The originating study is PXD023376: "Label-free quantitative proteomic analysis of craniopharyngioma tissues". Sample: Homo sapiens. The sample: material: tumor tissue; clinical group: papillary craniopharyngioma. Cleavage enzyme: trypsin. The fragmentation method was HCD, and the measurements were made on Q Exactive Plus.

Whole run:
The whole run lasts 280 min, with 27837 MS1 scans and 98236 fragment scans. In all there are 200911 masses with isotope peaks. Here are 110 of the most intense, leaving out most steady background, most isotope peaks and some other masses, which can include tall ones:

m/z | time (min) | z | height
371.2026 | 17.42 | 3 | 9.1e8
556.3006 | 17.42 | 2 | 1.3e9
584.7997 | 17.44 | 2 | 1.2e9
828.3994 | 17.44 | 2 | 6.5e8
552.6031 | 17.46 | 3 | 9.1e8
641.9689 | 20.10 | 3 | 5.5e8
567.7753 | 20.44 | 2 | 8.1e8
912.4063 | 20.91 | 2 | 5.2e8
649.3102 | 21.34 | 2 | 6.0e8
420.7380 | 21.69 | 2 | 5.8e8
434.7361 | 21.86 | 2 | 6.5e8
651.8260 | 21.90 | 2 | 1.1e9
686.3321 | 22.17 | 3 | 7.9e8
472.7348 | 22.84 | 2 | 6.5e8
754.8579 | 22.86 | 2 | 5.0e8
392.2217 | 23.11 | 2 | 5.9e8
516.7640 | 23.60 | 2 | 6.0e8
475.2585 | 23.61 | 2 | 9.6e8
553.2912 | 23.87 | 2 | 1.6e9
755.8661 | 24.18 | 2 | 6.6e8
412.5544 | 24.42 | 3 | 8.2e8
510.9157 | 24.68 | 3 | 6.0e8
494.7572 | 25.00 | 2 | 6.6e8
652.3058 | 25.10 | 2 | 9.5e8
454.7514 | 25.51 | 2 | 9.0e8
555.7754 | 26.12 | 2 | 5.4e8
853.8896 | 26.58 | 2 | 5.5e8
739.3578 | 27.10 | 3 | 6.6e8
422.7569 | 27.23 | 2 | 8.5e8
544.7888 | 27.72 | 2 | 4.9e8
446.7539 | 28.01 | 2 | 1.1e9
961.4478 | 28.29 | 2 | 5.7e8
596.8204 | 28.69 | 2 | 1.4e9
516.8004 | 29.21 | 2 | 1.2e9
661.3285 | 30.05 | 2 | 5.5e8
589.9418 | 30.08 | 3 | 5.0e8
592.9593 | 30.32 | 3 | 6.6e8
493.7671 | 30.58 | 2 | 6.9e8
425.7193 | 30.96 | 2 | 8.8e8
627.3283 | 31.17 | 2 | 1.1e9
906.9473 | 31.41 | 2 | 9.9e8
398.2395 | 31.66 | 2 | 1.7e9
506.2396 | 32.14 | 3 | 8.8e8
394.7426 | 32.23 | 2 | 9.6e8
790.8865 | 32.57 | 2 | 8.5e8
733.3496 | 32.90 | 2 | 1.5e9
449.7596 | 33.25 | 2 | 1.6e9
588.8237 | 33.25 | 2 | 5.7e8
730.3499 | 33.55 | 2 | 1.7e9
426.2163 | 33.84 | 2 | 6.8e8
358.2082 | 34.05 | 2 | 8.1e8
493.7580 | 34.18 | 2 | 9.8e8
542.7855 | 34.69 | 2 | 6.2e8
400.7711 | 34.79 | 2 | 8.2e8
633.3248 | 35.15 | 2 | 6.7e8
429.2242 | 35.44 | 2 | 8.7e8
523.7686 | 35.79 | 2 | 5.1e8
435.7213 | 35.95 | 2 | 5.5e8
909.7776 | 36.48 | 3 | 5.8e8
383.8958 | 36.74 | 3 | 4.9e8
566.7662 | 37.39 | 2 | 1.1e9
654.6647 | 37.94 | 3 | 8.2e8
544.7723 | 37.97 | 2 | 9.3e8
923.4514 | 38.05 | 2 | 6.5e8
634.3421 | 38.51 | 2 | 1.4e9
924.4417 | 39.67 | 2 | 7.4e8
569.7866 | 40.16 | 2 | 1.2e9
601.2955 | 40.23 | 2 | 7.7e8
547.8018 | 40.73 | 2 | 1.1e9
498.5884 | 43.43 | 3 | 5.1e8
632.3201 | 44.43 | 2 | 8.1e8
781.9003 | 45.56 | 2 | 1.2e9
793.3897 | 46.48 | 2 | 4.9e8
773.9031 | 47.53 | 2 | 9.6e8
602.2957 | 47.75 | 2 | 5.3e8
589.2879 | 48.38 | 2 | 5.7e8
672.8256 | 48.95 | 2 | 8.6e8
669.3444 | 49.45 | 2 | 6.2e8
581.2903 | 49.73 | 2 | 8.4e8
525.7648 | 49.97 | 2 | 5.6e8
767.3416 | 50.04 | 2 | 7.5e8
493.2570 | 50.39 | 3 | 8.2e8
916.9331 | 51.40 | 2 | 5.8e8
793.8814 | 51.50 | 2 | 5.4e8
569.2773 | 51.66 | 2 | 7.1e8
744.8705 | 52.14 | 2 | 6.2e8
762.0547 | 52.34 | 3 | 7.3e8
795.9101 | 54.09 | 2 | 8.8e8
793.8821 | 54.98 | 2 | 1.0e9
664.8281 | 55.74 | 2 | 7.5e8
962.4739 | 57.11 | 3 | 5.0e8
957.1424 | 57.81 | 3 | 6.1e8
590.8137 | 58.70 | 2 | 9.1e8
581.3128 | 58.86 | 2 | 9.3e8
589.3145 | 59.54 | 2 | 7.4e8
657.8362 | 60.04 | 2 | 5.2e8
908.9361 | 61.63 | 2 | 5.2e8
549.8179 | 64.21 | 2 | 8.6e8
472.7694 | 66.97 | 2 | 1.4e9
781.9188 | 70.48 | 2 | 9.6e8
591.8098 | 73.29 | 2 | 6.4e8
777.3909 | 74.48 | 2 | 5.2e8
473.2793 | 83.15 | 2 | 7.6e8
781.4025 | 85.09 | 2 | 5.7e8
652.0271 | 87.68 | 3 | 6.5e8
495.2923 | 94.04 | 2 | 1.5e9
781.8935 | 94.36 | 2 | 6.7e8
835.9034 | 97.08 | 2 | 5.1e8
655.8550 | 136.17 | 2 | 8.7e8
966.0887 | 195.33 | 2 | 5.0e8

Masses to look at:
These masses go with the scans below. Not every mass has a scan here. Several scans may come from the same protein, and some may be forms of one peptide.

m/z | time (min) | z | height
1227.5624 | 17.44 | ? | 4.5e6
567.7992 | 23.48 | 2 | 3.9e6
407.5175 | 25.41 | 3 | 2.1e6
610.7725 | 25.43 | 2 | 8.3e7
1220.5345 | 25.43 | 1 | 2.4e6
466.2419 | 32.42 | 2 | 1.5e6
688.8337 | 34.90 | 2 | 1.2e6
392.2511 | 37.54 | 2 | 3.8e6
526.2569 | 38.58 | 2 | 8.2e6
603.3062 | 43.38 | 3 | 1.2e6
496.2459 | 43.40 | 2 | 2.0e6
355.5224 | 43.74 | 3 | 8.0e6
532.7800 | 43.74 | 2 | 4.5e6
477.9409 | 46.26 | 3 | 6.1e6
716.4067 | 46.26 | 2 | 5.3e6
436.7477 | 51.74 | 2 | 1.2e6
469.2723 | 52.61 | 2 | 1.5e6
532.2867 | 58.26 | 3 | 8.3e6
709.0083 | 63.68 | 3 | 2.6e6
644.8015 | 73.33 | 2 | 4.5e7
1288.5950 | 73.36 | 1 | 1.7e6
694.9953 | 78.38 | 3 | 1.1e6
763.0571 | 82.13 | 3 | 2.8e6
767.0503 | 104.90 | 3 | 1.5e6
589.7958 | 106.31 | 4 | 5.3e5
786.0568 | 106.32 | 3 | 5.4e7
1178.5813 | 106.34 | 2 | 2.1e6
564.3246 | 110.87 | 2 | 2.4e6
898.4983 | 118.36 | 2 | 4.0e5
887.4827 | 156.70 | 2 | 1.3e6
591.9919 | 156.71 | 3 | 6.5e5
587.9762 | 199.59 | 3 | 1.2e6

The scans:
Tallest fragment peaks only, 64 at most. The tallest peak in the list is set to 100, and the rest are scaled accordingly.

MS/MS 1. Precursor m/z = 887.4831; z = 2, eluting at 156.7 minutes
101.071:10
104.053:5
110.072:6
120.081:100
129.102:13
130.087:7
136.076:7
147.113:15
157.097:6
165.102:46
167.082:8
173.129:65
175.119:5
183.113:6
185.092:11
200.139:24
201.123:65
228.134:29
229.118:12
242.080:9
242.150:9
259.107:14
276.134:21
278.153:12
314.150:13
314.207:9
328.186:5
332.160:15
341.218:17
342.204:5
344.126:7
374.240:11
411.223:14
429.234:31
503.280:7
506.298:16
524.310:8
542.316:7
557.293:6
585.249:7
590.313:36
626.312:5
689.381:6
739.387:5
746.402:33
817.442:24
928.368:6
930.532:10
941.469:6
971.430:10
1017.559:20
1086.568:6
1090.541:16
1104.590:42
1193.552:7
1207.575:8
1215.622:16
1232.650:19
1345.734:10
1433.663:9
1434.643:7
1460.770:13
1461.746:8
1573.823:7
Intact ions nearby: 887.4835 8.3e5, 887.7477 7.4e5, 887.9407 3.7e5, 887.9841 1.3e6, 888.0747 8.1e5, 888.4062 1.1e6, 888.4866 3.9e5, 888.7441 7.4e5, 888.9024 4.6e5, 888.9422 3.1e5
Matched peaks: 147.11 [y1], 374.24 [y3], 503.28 [y4], 590.31 [y5], 689.38 [y6], 746.40 [y7], 817.44 [y8], 930.53 [y9], 1017.56 [y10], 1104.59 [y11], 1232.65 [y12], 1345.73 [y13], 1460.77 [y14], 201.12 [b2], 314.21 [b3], 429.23 [b4], 542.32 [b5], 129.10 [y1-H2O], 130.09 [y1-NH3], 1086.57 [y11-H2O], 1215.62 [y12-NH3], 183.11 [b2-H2O], 411.22 [b4-H2O], 524.31 [b5-H2O], 173.13 [a2], 157.10 [int. GV], 200.14 [int. NL-CO], 228.13 [int. NL], 229.12 [int. LD], 242.15 [int. LQ], 328.19 [int. VLD], 341.22 [int. LAGV], 342.20 [int. LDL], 101.07 [imm(Q)]
Rank 1: TVLDLQSSLAGVSENLK
Certainty: 99%
Also possible: n/a
Protein: EMILIN-2 (EMILIN2, Q9BXX0)

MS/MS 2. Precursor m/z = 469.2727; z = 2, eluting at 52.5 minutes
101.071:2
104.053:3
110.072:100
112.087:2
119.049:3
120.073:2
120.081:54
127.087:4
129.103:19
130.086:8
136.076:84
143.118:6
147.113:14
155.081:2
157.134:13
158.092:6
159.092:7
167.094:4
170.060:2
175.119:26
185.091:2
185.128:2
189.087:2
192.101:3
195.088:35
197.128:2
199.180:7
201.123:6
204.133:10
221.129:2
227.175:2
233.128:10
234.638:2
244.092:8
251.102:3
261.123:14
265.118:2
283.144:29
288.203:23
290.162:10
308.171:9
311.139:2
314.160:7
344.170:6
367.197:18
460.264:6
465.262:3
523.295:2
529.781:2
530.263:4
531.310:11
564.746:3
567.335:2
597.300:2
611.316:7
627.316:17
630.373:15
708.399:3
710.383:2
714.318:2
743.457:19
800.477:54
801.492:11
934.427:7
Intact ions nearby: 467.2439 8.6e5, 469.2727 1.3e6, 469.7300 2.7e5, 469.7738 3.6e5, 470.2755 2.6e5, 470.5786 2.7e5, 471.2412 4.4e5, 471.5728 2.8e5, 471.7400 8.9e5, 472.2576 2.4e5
Matched peaks: 175.12 [y1], 630.37 [y5], 743.46 [y6], 800.48 [y7], 195.09 [b2], 308.17 [b3], 158.09 [y1-NH3], 344.17 [y2-NH3], 290.16 [b3-H2O], 167.09 [a2], 460.26 [parent-H2O++], 110.07 [imm(H)], 112.09 [imm(R-NH3)], 159.09 [imm(W)]
Rank 1: HGLVGLWR
Certainty: 99%
Also possible: n/a
Protein: Solute carrier family 25 member 35 (SLC25A35, Q3KQZ1)

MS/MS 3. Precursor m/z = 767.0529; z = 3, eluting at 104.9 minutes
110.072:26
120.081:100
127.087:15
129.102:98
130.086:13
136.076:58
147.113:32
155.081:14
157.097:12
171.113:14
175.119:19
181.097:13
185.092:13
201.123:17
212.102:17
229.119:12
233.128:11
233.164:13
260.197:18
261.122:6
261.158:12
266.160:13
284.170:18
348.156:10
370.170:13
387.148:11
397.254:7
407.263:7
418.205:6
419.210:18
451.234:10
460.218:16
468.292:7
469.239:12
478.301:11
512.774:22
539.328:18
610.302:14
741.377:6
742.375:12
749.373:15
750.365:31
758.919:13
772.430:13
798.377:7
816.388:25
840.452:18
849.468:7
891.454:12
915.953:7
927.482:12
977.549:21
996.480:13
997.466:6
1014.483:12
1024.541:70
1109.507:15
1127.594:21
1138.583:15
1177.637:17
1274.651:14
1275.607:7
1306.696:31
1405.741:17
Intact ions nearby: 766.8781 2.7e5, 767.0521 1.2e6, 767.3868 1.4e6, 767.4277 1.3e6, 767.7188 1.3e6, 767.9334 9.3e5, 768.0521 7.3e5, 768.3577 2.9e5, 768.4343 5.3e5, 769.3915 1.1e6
Matched peaks: 147.11 [y1], 284.17 [y2], 397.25 [y3], 468.29 [y4], 539.33 [y5], 840.45 [y8], 927.48 [y9], 1024.54 [y10], 512.77 [y10++], 1138.58 [y11], 742.38 [y14++], 915.95 [y17++], 155.08 [b2], 212.10 [b3], 370.17 [b5], 469.24 [b6], 816.39 [b9], 1014.48 [b11], 1275.61 [b13], 129.10 [y1-H2O], 130.09 [y1-NH3], 266.16 [y2-H2O], 451.23 [b6-H2O], 798.38 [b9-H2O], 996.48 [b11-H2O], 127.09 [a2], 157.10 [int. SP-CO], 171.11 [int. AV], 185.09 [int. SP], 233.13 [int. PY-CO], 261.12 [int. PY], 348.16 [int. SPY], 387.15 [int. PSSD], 460.22 [int. PTFN], 110.07 [imm(H)], 120.08 [imm(F)], 136.08 [imm(Y)]
Rank 1: GPGSAVSPYPTFNPSSDVAALHK
Certainty: 98%
Also possible: n/a
Protein: Annexin A1 (ANXA1, P04083)

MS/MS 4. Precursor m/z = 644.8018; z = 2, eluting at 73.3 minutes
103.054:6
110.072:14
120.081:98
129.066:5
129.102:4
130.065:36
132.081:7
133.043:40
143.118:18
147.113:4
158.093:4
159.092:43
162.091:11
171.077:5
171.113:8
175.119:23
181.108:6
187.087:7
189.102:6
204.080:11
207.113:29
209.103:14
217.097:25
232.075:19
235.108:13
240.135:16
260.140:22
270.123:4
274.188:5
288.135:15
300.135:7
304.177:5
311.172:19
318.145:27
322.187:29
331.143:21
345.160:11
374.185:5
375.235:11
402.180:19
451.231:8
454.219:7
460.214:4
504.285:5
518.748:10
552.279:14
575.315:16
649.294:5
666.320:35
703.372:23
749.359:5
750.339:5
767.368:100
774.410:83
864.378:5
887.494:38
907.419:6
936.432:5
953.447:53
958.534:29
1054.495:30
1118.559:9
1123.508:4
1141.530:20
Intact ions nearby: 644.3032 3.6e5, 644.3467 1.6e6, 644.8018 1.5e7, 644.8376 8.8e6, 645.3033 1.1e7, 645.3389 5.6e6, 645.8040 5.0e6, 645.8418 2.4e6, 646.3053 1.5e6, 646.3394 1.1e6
Matched peaks: 175.12 [y1], 322.19 [y2], 451.23 [y3], 552.28 [y4], 666.32 [y5], 767.37 [y6], 953.45 [y7], 1054.50 [y8], 1141.53 [y9], 235.11 [b2], 158.09 [y1-NH3], 304.18 [y2-H2O], 649.29 [y5-NH3], 749.36 [y6-H2O], 750.34 [y6-NH3], 518.75 [y8-H2O++], 1123.51 [y9-H2O], 217.10 [b2-H2O], 318.15 [b3-H2O], 207.11 [a2], 260.14 [int. TW-CO], 270.12 [int. TW-H2O], 288.14 [int. TW], 120.08 [imm(F)], 159.09 [imm(W)]
Rank 1: FSTWTNTEFR
Certainty: 99%
Also possible: n/a
Protein: Epoxide hydrolase 1 (EPHX1, P07099)
Apparently also in the isolation window: GLC(cam)AIAQAESLR (2+, m/z 644.83): 171.11 [b2], 331.14 [b3], 375.24 [y3], 402.18 [b4], 575.32 [y5], 703.37 [y6], 774.41 [y7], 887.49 [y8], 958.53 [y9], 1118.56 [y10]

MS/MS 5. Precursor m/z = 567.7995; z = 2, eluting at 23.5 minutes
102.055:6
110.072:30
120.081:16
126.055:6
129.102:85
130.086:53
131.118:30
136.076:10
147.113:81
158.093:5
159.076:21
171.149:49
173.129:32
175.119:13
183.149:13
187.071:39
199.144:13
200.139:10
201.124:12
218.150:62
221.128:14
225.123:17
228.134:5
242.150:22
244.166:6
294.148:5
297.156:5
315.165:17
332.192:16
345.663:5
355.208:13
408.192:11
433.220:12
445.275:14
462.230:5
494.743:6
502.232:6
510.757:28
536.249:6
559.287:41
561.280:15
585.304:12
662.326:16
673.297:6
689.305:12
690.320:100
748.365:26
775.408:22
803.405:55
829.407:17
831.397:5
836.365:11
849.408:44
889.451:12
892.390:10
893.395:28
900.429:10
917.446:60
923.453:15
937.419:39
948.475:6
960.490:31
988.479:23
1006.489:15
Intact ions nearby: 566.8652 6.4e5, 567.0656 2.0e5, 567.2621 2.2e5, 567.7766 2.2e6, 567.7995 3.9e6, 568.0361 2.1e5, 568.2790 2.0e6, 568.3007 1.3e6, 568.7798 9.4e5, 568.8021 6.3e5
Matched peaks: 147.11 [y1], 218.15 [y2], 332.19 [y3], 445.28 [y4], 433.22 [b3], 561.28 [b4], 690.32 [b5], 345.66 [b5++], 803.41 [b6], 917.45 [b7], 988.48 [b8], 494.74 [b8++], 129.10 [y1-H2O], 130.09 [y1-NH3], 200.14 [y2-H2O], 201.12 [y2-NH3], 315.17 [y3-NH3], 960.49 [y8-H2O], 673.30 [b5-NH3], 900.43 [b7-NH3], 662.33 [a5], 775.41 [a6], 889.45 [a7], 559.29 [parent-NH3++], 228.13 [int. IN], 102.06 [imm(E)], 120.08 [imm(F)]
Rank 1: RFEQEINAK
Certainty: 99%
Also possible: n/a
Protein: Serine/threonine-protein kinase 10 (STK10, O94804)

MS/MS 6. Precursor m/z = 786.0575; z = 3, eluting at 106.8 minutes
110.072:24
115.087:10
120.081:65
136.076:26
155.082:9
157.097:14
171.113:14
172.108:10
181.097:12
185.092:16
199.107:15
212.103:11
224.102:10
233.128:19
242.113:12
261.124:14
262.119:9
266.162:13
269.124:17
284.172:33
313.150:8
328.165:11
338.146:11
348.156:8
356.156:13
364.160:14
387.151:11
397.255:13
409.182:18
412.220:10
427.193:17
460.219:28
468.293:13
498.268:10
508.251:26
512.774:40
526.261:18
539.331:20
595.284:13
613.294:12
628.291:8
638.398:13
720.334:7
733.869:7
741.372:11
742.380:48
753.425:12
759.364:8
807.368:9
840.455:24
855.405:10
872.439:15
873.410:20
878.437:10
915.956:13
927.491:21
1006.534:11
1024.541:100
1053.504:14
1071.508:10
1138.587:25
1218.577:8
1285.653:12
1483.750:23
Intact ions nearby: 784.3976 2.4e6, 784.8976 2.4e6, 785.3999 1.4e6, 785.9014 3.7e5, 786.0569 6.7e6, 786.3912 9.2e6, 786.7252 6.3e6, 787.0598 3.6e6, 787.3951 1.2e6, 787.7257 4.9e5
Compared with scan 3, the neutral mass is about 57.01 Da heavier. The peaks in common include that scan's y5, y8, y9, y10, y10++, y11, y14++ and y17++. Shifted by that mass: scan 3's b3 to 269.12 (b4 here), b5 to 427.19 (b6 here), b6 to 526.26 (b7 here), b9 to 873.41 (b10 here), b11 to 1071.51 (b12 here).
Matched peaks: 284.17 [y2], 397.26 [y3], 468.29 [y4], 539.33 [y5], 638.40 [y6], 753.43 [y7], 840.46 [y8], 927.49 [y9], 1024.54 [y10], 512.77 [y10++], 1138.59 [y11], 1285.65 [y12], 1483.75 [y14], 742.38 [y14++], 872.44 [y16++], 915.96 [y17++], 212.10 [b3], 269.12 [b4], 356.16 [b5], 427.19 [b6], 526.26 [b7], 613.29 [b8], 873.41 [b10], 1071.51 [b12], 1218.58 [b13], 266.16 [y2-H2O], 412.22 [y8-NH3++], 1006.53 [y10-H2O], 733.87 [y14-NH3++], 338.15 [b5-H2O], 409.18 [b6-H2O], 508.25 [b7-H2O], 595.28 [b8-H2O], 855.41 [b10-H2O], 1053.50 [b12-H2O], 498.27 [a7], 155.08 [int. GP], 157.10 [int. SP-CO], 171.11 [int. AV], 181.10 [int. PT-H2O], 185.09 [int. SP], 199.11 [int. PT], 224.10 [int. PGS-H2O], 233.13 [int. PY-CO], 242.11 [int. PGS], 261.12 [int. PY], 262.12 [int. FN], 313.15 [int. PGSA], 348.16 [int. SPY], 387.15 [int. PSSD], 460.22 [int. PTFN], 720.33 [int. PYPTFN], 110.07 [imm(H)], 120.08 [imm(F)], 136.08 [imm(Y)]
Rank 1: GGPGSAVSPYPTFNPSSDVAALHK
Certainty: 99%
Also possible: n/a
Protein: Annexin A1 (ANXA1, P04083)

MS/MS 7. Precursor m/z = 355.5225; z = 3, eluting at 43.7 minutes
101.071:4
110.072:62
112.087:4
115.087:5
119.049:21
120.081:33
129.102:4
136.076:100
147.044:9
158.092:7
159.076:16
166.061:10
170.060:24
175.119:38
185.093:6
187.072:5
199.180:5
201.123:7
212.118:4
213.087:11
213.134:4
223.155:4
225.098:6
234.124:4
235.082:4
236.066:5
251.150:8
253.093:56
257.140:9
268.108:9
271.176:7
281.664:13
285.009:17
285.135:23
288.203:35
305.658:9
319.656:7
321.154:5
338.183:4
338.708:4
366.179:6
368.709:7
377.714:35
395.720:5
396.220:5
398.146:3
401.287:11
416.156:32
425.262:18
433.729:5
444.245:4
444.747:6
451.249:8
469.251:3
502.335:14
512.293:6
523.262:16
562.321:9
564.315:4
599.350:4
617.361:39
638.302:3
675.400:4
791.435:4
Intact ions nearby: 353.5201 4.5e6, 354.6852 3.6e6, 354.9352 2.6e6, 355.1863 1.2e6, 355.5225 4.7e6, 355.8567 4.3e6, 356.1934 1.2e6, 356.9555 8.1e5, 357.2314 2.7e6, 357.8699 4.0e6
Matched peaks: 175.12 [y1], 288.20 [y2], 401.29 [y3], 502.34 [y4], 617.36 [y5], 377.71 [y6++], 451.25 [y7++], 158.09 [y1-NH3], 271.18 [y2-NH3], 599.35 [y5-H2O], 368.71 [y6-H2O++], 257.14 [int. FH-CO], 285.14 [int. FH], 110.07 [imm(H)], 112.09 [imm(R-NH3)], 120.08 [imm(F)], 136.08 [imm(Y)]
Rank 1: YFHDTLLR
Certainty: 99%
Also possible: n/a
Protein: Ectonucleotide pyrophosphatase/phosphodiesterase family member 1 (ENPP1, P22413)
Apparently also in the isolation window: DHYLPDLHHLR (4+, m/z 354.69): 253.09 [b2], 416.16 [b3], 425.26 [y3], 562.32 [y4], 675.40 [y5]

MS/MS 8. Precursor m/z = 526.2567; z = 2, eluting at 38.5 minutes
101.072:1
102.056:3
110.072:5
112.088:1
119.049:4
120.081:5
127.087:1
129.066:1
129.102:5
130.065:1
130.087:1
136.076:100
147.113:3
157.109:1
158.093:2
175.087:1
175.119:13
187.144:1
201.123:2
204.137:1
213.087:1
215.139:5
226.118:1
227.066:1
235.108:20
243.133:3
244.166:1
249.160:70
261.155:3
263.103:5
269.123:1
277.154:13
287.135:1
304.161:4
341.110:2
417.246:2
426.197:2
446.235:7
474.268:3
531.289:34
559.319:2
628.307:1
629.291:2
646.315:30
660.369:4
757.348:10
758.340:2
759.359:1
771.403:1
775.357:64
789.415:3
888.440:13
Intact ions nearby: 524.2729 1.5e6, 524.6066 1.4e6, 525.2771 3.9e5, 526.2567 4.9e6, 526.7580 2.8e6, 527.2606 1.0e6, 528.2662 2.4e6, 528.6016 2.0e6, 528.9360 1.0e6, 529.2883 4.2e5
Matched peaks: 175.12 [y1], 304.16 [y2], 417.25 [y3], 474.27 [y4], 531.29 [y5], 646.32 [y6], 775.36 [y7], 888.44 [y8], 277.15 [b2], 157.11 [y1-H2O], 158.09 [y1-NH3], 287.14 [y2-NH3], 628.31 [y6-H2O], 629.29 [y6-NH3], 757.35 [y7-H2O], 249.16 [a2], 215.14 [int. LE-CO], 243.13 [int. LE], 102.06 [imm(E)], 112.09 [imm(R-NH3)], 136.08 [imm(Y)]
Rank 1: YLEDGGLER
Certainty: 99%
Also possible: n/a
Protein: Epoxide hydrolase 1 (EPHX1, P07099)

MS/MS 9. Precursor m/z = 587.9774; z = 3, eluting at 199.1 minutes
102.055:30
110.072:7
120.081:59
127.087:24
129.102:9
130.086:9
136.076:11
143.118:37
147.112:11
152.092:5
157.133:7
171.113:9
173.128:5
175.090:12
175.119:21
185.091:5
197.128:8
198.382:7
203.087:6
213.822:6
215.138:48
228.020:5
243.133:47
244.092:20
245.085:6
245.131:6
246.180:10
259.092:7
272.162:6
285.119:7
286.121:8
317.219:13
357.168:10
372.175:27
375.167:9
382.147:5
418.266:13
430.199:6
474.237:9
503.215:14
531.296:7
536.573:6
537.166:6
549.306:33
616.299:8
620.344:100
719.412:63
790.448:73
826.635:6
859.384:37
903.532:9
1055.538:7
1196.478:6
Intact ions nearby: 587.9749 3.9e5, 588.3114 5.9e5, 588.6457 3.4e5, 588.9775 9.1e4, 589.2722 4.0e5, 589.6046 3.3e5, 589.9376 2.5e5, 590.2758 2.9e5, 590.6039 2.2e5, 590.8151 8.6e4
Matched peaks: 147.11 [y1], 246.18 [y2], 317.22 [y3], 418.27 [y4], 549.31 [y5], 620.34 [y6], 719.41 [y7], 790.45 [y8], 903.53 [y9], 243.13 [b2], 372.18 [b3], 503.22 [b4], 616.30 [b5], 859.38 [b7], 129.10 [y1-H2O], 130.09 [y1-NH3], 531.30 [y5-H2O], 215.14 [a2], 143.12 [int. AV-CO], 171.11 [int. AV], 175.09 [int. AM-CO], 203.09 [int. AM], 244.09 [int. NE], 245.13 [int. MI], 259.09 [int. EE], 272.16 [int. TAV], 375.17 [int. AMTA], 102.06 [imm(E)]
Rank 1: LEEMINELAVAMTAVK
Certainty: 99%
Also possible: n/a
Protein: Transmembrane emp24 domain-containing protein 2 (TMED2, Q15363)

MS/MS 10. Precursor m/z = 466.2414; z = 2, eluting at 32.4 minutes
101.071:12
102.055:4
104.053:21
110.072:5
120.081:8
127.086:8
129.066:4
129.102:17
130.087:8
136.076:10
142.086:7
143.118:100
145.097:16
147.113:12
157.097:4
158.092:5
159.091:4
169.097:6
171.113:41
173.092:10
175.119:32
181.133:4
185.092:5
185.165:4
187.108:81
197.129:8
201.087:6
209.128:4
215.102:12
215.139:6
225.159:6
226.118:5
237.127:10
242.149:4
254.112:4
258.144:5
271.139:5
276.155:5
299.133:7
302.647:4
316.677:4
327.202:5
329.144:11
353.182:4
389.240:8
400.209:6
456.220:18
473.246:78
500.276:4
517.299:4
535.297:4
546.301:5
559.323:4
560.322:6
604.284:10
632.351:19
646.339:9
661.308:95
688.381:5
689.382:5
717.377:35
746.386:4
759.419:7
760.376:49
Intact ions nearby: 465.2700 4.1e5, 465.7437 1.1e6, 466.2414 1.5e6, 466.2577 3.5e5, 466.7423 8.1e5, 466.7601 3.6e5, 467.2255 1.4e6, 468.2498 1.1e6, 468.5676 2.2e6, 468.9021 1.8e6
Matched peaks: 147.11 [y1], 276.16 [y2], 389.24 [y3], 517.30 [y4], 646.34 [y5], 717.38 [y6], 215.10 [b2], 129.10 [y1-H2O], 130.09 [y1-NH3], 400.21 [y7-NH3++], 187.11 [a2], 258.14 [a3], 329.14 [int. AEQ], 101.07 [imm(Q)], 102.06 [imm(E)]
Rank 1: DVAEQLEK
Certainty: 99%
Also possible: n/a
Protein: Dolichol-phosphate mannosyltransferase subunit 1 (DPM1, O60762)

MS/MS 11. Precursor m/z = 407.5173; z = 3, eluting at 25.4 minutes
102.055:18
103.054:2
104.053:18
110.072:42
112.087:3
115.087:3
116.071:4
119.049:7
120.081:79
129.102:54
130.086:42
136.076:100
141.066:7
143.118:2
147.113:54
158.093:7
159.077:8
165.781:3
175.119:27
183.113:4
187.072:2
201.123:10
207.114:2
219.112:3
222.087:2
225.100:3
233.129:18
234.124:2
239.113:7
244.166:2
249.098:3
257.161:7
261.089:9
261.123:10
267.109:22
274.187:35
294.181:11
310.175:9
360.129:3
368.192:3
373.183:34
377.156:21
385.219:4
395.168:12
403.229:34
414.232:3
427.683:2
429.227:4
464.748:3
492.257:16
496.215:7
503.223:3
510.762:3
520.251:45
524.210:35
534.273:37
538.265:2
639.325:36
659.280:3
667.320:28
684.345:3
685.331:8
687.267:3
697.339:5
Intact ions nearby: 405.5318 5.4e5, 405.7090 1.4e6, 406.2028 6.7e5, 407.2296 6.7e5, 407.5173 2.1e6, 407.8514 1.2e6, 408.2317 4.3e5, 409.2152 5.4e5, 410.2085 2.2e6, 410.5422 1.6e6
Matched peaks: 175.12 [y1], 274.19 [y2], 403.23 [y3], 534.27 [y4], 697.34 [y5], 267.11 [b2], 395.17 [b3], 524.21 [b4], 687.27 [b5], 158.09 [y1-NH3], 257.16 [y2-NH3], 385.22 [y3-H2O], 249.10 [b2-H2O], 377.16 [b3-H2O], 239.11 [a2], 496.22 [a4], 659.28 [a5], 261.09 [int. ME], 102.06 [imm(E)], 104.05 [imm(M)], 110.07 [imm(H)], 112.09 [imm(R-NH3)], 136.08 [imm(Y)]
Rank 1: HEQEYMEVR
Certainty: 99%
Also possible: n/a
Protein: Transmembrane emp24 domain-containing protein 2 (TMED2, Q15363)

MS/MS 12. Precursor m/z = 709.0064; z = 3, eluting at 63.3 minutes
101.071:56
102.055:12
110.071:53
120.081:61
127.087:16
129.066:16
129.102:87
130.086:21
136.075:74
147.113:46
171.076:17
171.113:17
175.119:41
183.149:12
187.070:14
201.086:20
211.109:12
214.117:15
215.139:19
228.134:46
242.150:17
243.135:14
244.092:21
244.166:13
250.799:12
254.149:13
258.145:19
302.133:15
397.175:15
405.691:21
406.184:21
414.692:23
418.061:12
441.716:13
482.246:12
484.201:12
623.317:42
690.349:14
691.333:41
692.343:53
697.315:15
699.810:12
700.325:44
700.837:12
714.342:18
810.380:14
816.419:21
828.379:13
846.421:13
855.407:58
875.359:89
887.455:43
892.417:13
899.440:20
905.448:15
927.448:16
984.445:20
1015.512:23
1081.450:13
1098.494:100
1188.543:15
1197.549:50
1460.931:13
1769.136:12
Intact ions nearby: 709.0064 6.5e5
Matched peaks: no assignments
Rank 1: none found
Some peaks fit a peptide that may have been co-isolated: QVKDNENVVNEYSSELEK (3+, m/z 708.67): 147.11 [y1], 228.13 [b2], 692.34 [y6], 714.34 [b6], 828.38 [b7], 855.41 [y7], 927.45 [b8], 984.45 [y8], 1098.49 [y9]

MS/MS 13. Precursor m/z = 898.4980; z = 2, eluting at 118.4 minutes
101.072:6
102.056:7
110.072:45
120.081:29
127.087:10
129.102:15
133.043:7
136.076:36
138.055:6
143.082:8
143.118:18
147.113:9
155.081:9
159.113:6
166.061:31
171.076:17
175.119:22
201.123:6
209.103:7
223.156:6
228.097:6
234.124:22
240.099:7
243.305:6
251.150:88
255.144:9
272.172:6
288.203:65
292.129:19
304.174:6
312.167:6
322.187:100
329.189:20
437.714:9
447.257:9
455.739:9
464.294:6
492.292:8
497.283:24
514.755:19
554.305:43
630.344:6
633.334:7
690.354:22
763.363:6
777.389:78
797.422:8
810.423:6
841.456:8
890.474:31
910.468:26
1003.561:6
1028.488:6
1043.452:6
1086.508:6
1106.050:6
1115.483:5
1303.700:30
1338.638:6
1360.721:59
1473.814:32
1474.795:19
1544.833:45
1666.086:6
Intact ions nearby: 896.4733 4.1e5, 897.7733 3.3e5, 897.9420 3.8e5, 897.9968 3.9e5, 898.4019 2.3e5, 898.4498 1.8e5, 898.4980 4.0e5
Matched peaks: 175.12 [y1], 288.20 [y2], 1303.70 [y11], 1360.72 [y12], 1473.81 [y13], 1544.83 [y14], 841.46 [y15++], 251.15 [b2], 322.19 [b3], 492.29 [b5], 304.17 [b3-H2O], 223.16 [a2], 127.09 [int. GP-CO], 155.08 [int. GP], 201.12 [int. IS], 209.10 [int. HA], 110.07 [imm(H)], 136.08 [imm(Y)]
Rank 1: IHALGPNYNLVISDLR with an M+1 precursor
Certainty: 90%
Also possible: n/a
Protein: SLAM family member 5 (CD84, Q9UIB8)

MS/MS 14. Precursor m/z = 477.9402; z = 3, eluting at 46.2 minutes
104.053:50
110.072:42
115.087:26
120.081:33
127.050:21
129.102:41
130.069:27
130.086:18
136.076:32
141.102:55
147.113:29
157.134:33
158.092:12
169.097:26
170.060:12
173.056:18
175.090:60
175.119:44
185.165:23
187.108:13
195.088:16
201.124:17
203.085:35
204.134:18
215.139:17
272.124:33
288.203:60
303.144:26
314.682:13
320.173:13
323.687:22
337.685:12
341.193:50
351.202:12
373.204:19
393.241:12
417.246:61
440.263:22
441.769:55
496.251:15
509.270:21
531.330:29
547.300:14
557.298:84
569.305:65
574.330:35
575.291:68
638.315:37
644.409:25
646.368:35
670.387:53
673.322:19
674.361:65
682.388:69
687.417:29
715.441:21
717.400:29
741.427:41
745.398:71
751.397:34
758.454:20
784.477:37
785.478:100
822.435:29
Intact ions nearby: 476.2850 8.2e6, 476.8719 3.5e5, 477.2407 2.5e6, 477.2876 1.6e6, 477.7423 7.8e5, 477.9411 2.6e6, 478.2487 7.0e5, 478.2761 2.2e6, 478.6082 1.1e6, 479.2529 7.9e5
Matched peaks: 175.12 [y1], 288.20 [y2], 417.25 [y3], 574.33 [y4], 687.42 [y5], 758.45 [y6], 320.17 [b2], 575.29 [b5], 674.36 [b6], 337.69 [b6++], 745.40 [b7], 373.20 [b7++], 158.09 [y1-NH3], 557.30 [y4-NH3], 670.39 [y5-NH3], 741.43 [y6-NH3], 303.14 [b2-NH3], 547.30 [a5], 646.37 [a6], 717.40 [a7], 136.08 [imm(Y)]
Rank 1: YRPGTVALR(cit)EIR
Certainty: 90%
Also possible: n/a
Protein: Histone H3.1 (H3C1, P68431) (or a close relative)

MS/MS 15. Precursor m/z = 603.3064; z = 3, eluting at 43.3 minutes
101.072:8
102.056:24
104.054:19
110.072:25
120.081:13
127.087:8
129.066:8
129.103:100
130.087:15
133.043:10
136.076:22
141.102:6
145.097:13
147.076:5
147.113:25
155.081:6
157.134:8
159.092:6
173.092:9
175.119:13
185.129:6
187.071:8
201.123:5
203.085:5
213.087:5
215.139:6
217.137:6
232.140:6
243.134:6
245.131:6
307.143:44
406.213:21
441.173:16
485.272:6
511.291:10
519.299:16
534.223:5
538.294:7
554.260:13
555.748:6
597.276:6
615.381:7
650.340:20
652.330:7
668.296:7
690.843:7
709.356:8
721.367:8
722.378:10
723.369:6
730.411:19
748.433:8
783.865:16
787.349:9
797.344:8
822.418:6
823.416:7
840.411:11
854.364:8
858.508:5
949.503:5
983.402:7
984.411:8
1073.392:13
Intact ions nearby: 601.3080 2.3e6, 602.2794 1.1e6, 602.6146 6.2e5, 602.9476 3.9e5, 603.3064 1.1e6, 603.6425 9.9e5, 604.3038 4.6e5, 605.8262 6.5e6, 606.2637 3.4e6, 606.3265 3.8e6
Matched peaks: 147.11 [y1], 615.38 [y5], 730.41 [y6], 858.51 [y7], 511.29 [y8++], 690.84 [y11++], 783.87 [y13++], 840.41 [y14++], 787.35 [b7], 597.28 [b10++], 129.10 [y1-H2O], 130.09 [y1-NH3], 485.27 [y4-NH3], 101.07 [imm(Q)], 102.06 [imm(E)], 136.08 [imm(Y)]
Rank 1: KLADDEDYKDIQNLK
Certainty: 99%
Also possible: n/a
Protein: Spectrin alpha chain, erythrocytic 1 (SPTA1, P02549)

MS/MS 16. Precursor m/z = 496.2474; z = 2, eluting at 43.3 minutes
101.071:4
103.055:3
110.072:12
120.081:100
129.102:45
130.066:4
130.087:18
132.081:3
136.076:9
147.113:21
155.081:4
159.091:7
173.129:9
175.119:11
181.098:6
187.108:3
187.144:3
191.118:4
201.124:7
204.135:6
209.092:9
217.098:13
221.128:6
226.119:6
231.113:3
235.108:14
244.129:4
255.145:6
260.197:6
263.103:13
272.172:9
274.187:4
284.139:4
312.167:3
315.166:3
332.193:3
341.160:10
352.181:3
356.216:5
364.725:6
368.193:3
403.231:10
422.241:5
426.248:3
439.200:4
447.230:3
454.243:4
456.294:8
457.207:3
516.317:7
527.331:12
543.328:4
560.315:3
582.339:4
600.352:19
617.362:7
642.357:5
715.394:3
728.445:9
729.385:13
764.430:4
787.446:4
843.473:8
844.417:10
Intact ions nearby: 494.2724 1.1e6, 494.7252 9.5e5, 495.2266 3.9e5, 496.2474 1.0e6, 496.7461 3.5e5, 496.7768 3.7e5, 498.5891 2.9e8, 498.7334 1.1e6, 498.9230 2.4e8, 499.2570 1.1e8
Matched peaks: 175.12 [y1], 272.17 [y2], 456.29 [y4], 527.33 [y5], 642.36 [y6], 729.39 [y7], 844.42 [y8], 263.10 [b2], 255.15 [y2-NH3], 235.11 [a2], 120.08 [imm(F)]
Rank 1: FDSDAAIPR
Certainty: 99%
Also possible: n/a
Protein: HLA class I histocompatibility antigen, alpha chain F (HLA-F, P30511)
Apparently also in the isolation window: FDKGPWLK (2+, m/z 495.77): 147.11 [y1], 260.20 [y2], 543.33 [y4], 600.35 [y5], 728.45 [y6], 843.47 [y7]

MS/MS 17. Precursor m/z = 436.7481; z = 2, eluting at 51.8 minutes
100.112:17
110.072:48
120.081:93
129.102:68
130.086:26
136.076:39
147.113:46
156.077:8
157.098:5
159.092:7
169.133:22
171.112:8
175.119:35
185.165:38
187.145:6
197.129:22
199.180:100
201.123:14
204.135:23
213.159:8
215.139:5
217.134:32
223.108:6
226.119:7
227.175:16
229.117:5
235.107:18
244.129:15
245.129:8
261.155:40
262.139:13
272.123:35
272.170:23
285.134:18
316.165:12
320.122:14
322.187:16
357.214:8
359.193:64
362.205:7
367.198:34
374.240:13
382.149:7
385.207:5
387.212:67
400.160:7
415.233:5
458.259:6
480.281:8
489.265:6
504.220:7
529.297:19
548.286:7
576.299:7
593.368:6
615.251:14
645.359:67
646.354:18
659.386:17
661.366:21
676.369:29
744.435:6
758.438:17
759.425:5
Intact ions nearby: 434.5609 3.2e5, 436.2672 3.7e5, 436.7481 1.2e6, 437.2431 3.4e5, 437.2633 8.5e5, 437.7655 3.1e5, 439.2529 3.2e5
Matched peaks: 147.11 [y1], 262.14 [y2], 359.19 [y3], 458.26 [y4], 529.30 [y5], 676.37 [y6], 387.21 [y7++], 197.13 [b2], 415.23 [b4], 129.10 [y1-H2O], 130.09 [y1-NH3], 244.13 [y2-H2O], 169.13 [a2], 316.17 [int. PFA], 120.08 [imm(F)]
Rank 1: VPFAVPDK
Certainty: 99%
Also possible: n/a
Protein: Signal transducer and activator of transcription 5A (STAT5A, P42229) (or a close relative)

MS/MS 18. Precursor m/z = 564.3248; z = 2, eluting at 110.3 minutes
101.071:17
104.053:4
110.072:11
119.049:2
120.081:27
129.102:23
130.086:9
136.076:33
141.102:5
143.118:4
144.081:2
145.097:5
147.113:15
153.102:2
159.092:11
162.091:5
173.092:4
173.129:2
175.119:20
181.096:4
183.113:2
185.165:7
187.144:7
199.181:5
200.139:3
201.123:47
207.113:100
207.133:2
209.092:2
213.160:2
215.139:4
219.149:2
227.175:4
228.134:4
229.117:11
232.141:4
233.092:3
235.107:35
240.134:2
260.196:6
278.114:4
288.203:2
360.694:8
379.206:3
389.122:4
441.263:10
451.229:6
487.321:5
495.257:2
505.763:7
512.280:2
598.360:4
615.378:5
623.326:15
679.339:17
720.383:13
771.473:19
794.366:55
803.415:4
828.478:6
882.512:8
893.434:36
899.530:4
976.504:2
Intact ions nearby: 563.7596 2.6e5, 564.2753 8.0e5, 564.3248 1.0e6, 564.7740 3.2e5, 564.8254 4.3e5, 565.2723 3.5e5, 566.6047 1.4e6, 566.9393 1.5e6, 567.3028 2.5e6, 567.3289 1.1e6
Matched peaks: 147.11 [y1], 260.20 [y2], 487.32 [y4], 615.38 [y5], 771.47 [y7], 899.53 [y8], 229.12 [b2], 129.10 [y1-H2O], 130.09 [y1-NH3], 598.36 [y5-NH3], 882.51 [y8-NH3], 495.26 [b5-H2O], 201.12 [a2], 101.07 [imm(Q)]
Rank 1: DLQGVQNLLK
Certainty: 99%
Also possible: n/a
Protein: Spectrin alpha chain, erythrocytic 1 (SPTA1, P02549)

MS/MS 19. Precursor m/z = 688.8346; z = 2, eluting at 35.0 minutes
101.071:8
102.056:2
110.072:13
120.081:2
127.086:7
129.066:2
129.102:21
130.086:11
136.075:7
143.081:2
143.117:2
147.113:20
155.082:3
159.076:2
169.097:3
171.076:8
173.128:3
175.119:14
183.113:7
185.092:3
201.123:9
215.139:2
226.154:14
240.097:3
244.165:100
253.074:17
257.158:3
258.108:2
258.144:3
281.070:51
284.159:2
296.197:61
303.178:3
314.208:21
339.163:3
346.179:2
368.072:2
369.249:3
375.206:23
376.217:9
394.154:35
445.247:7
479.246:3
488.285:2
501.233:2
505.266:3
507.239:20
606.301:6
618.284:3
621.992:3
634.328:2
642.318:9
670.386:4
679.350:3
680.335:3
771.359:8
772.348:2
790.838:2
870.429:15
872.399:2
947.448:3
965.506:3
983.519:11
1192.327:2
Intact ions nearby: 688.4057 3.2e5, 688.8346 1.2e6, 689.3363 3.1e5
Matched peaks: 147.11 [y1], 376.22 [y3], 505.27 [y4], 642.32 [y5], 771.36 [y6], 870.43 [y7], 983.52 [y8], 281.07 [b2], 394.15 [b3], 507.24 [b4], 606.30 [b5], 872.40 [b7], 501.23 [b8++], 129.10 [y1-H2O], 130.09 [y1-NH3], 257.16 [y2-H2O], 258.14 [y2-NH3], 965.51 [y8-H2O], 253.07 [a2], 479.25 [a4], 680.34 [parent-NH3++], 101.07 [imm(Q)], 102.06 [imm(E)], 110.07 [imm(H)]
Rank 1: C(pyrocam)HLLVEHETQK
Certainty: 75%
Also possible: n/a
Protein: Serine/threonine-protein kinase 10 (STK10, O94804) (or a close relative), if the peptide is right

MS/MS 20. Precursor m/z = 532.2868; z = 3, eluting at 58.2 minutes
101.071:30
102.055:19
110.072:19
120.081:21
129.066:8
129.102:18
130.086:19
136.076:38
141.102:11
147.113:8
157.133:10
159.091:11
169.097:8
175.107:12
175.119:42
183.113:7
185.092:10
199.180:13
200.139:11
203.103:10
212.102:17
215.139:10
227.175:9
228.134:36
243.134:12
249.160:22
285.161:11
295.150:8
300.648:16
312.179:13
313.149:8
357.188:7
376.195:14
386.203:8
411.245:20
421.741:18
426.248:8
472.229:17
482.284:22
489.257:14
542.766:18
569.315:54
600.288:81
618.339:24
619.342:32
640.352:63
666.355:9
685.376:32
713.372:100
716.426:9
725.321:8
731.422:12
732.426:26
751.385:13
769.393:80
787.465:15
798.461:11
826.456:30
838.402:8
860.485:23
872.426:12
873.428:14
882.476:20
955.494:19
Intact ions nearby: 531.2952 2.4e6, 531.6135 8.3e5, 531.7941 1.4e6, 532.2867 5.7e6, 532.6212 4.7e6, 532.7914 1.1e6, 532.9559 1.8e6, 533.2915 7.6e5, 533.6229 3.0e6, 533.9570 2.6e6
Matched peaks: 175.12 [y1], 312.18 [y2], 411.25 [y3], 482.28 [y4], 569.32 [y5], 285.16 [y5++], 640.35 [y6], 769.39 [y7], 882.48 [y8], 472.23 [b3], 600.29 [b4], 300.65 [b4++], 713.37 [b5], 357.19 [b5++], 826.46 [b6], 955.49 [b7], 295.15 [y2-NH3], 751.39 [y7-H2O], 376.20 [y7-H2O++], 685.38 [a5], 798.46 [a6], 199.18 [int. LL-CO], 215.14 [int. LE-CO], 227.18 [int. LL], 243.13 [int. LE], 101.07 [imm(Q)], 102.06 [imm(E)], 110.07 [imm(H)], 159.09 [imm(W)]
Rank 1: RWEQLLEASAVHR
Certainty: 99%
Also possible: n/a
Protein: Spectrin alpha chain, erythrocytic 1 (SPTA1, P02549)

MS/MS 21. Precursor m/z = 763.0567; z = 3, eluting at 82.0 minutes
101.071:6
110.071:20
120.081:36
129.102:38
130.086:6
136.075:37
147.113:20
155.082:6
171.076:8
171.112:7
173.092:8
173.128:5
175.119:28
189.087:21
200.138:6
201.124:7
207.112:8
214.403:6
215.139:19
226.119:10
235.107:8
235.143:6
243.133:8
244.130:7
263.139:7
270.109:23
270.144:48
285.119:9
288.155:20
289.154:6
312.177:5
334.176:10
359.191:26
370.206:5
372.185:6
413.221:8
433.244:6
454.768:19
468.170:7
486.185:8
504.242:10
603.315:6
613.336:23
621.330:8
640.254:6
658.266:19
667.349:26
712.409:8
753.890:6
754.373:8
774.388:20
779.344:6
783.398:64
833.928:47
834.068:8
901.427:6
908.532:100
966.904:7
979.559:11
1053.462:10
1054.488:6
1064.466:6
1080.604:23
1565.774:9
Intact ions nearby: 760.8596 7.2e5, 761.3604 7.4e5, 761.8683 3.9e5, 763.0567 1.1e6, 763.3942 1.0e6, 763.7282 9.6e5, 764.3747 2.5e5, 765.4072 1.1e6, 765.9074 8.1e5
Matched peaks: 175.12 [y1], 312.18 [y2], 413.22 [y3], 613.34 [y5], 712.41 [y6], 908.53 [y8], 454.77 [y8++], 979.56 [y9], 1080.60 [y10], 1565.77 [y15], 783.40 [y15++], 833.93 [y16++], 189.09 [b2], 288.16 [b3], 359.19 [b4], 621.33 [b6], 774.39 [y15-H2O++], 171.08 [b2-H2O], 270.14 [b3-H2O], 504.24 [b5-H2O], 603.32 [b6-H2O], 155.08 [int. PG], 171.11 [int. VA], 173.09 [int. TA], 173.13 [int. VT-CO], 201.12 [int. VT], 207.11 [int. AY-CO], 235.11 [int. AY], 235.14 [int. YV-CO], 263.14 [int. YV], 270.11 [int. PGD], 334.18 [int. VAY], 433.24 [int. VAYV], 486.19 [int. PGDSE], 110.07 [imm(H)], 136.08 [imm(Y)]
Rank 1: TSVAYVTPGDSETAPVVTVTHR
Certainty: 99%
Also possible: n/a
Protein: SLAM family member 5 (CD84, Q9UIB8)

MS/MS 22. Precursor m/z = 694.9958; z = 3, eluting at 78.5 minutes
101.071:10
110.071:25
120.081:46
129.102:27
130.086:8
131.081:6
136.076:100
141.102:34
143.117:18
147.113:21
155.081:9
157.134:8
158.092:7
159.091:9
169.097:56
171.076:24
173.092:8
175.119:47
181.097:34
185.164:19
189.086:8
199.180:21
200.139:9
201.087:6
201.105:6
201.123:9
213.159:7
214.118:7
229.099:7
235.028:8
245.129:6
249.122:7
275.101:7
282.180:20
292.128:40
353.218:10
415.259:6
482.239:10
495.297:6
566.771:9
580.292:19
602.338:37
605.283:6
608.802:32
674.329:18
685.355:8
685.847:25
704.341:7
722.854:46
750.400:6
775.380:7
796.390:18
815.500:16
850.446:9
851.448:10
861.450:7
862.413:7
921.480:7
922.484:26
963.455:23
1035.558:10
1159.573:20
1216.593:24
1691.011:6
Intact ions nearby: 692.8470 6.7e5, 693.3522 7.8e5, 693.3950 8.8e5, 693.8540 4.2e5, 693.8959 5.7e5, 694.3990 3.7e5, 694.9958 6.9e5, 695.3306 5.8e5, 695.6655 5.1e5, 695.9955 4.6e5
Matched peaks: 175.12 [y1], 704.34 [y6], 775.38 [y7], 862.41 [y8], 963.46 [y9], 482.24 [y9++], 1159.57 [y11], 580.29 [y11++], 1216.59 [y12], 608.80 [y12++], 674.33 [y13++], 722.85 [y14++], 796.39 [y15++], 292.13 [b2], 158.09 [y1-NH3], 275.10 [b2-NH3], 155.08 [int. GP], 171.08 [int. TS-H2O], 173.09 [int. AE-CO], 189.09 [int. TS], 201.09 [int. AE], 201.11 [int. PM-CO], 201.12 [int. VT], 229.10 [int. PM], 245.13 [int. FP], 101.07 [imm(Q)], 110.07 [imm(H)], 120.08 [imm(F)], 136.08 [imm(Y)]
Rank 1: YQAEFPMGPVTSAHAGTYR
Certainty: 99%
Also possible: n/a
Protein: Leukocyte immunoglobulin-like receptor subfamily B member 1 (LILRB1, Q8NHL6)

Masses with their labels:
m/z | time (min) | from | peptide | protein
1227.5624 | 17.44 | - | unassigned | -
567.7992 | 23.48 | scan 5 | RFEQEINAK | STK10
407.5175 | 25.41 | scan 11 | HEQEYMEVR | TMED2
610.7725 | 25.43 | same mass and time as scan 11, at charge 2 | HEQEYMEVR | TMED2
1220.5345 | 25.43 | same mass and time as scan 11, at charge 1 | HEQEYMEVR | TMED2
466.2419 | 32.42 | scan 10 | DVAEQLEK | DPM1
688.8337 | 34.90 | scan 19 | C(pyrocam)HLLVEHETQK (uncertain) | STK10 (or a close relative), if the peptide is right
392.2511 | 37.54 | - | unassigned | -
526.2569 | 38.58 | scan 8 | YLEDGGLER | EPHX1
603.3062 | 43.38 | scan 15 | KLADDEDYKDIQNLK | SPTA1
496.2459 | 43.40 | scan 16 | FDSDAAIPR | HLA-F
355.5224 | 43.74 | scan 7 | YFHDTLLR | ENPP1
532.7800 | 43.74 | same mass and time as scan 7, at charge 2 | YFHDTLLR | ENPP1
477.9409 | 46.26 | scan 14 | YRPGTVALR(cit)EIR | H3C1 (or a close relative)
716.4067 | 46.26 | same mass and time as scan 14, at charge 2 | YRPGTVALR(cit)EIR | H3C1 (or a close relative)
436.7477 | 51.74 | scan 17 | VPFAVPDK | STAT5A (or a close relative)
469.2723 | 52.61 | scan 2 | HGLVGLWR | SLC25A35
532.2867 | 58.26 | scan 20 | RWEQLLEASAVHR | SPTA1
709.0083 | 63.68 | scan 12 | unassigned | -
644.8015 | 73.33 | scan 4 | FSTWTNTEFR | EPHX1
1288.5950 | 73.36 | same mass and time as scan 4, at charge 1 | FSTWTNTEFR | EPHX1
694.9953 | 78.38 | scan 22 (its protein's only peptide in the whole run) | YQAEFPMGPVTSAHAGTYR | LILRB1 (rests on one peptide)
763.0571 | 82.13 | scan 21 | TSVAYVTPGDSETAPVVTVTHR | CD84
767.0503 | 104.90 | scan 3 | GPGSAVSPYPTFNPSSDVAALHK | ANXA1
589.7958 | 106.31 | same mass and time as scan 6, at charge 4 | GGPGSAVSPYPTFNPSSDVAALHK | ANXA1
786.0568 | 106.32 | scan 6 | GGPGSAVSPYPTFNPSSDVAALHK | ANXA1
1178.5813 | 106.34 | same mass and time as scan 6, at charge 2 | GGPGSAVSPYPTFNPSSDVAALHK | ANXA1
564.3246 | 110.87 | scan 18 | DLQGVQNLLK | SPTA1
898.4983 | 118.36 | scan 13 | IHALGPNYNLVISDLR with an M+1 precursor | CD84
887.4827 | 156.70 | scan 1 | TVLDLQSSLAGVSENLK | EMILIN2
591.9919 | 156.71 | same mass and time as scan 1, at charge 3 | TVLDLQSSLAGVSENLK | EMILIN2
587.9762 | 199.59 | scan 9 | LEEMINELAVAMTAVK | TMED2

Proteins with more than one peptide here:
- Scans 3 and 6: 2 peptides of Annexin A1 (ANXA1, P04083). These scans cover residues 30-53 of its 346 residues.
- Scans 4 and 8: 2 peptides of Epoxide hydrolase 1 (EPHX1, P07099). These scans cover residues 329-347 of its 455 residues.
- Scans 9 and 11: 2 peptides of Transmembrane emp24 domain-containing protein 2 (TMED2, Q15363). These scans cover residues 130-154 of its 201 residues.
- Scans 13 and 21: 2 peptides of SLAM family member 5 (CD84, Q9UIB8). These scans cover residues 58-79 and 85-100 of its 345 residues.
- Scans 15, 18 and 20: 3 peptides of Spectrin alpha chain, erythrocytic 1 (SPTA1, P02549). These scans cover residues 603-617, 1744-1753 and 2016-2028 of its 2419 residues.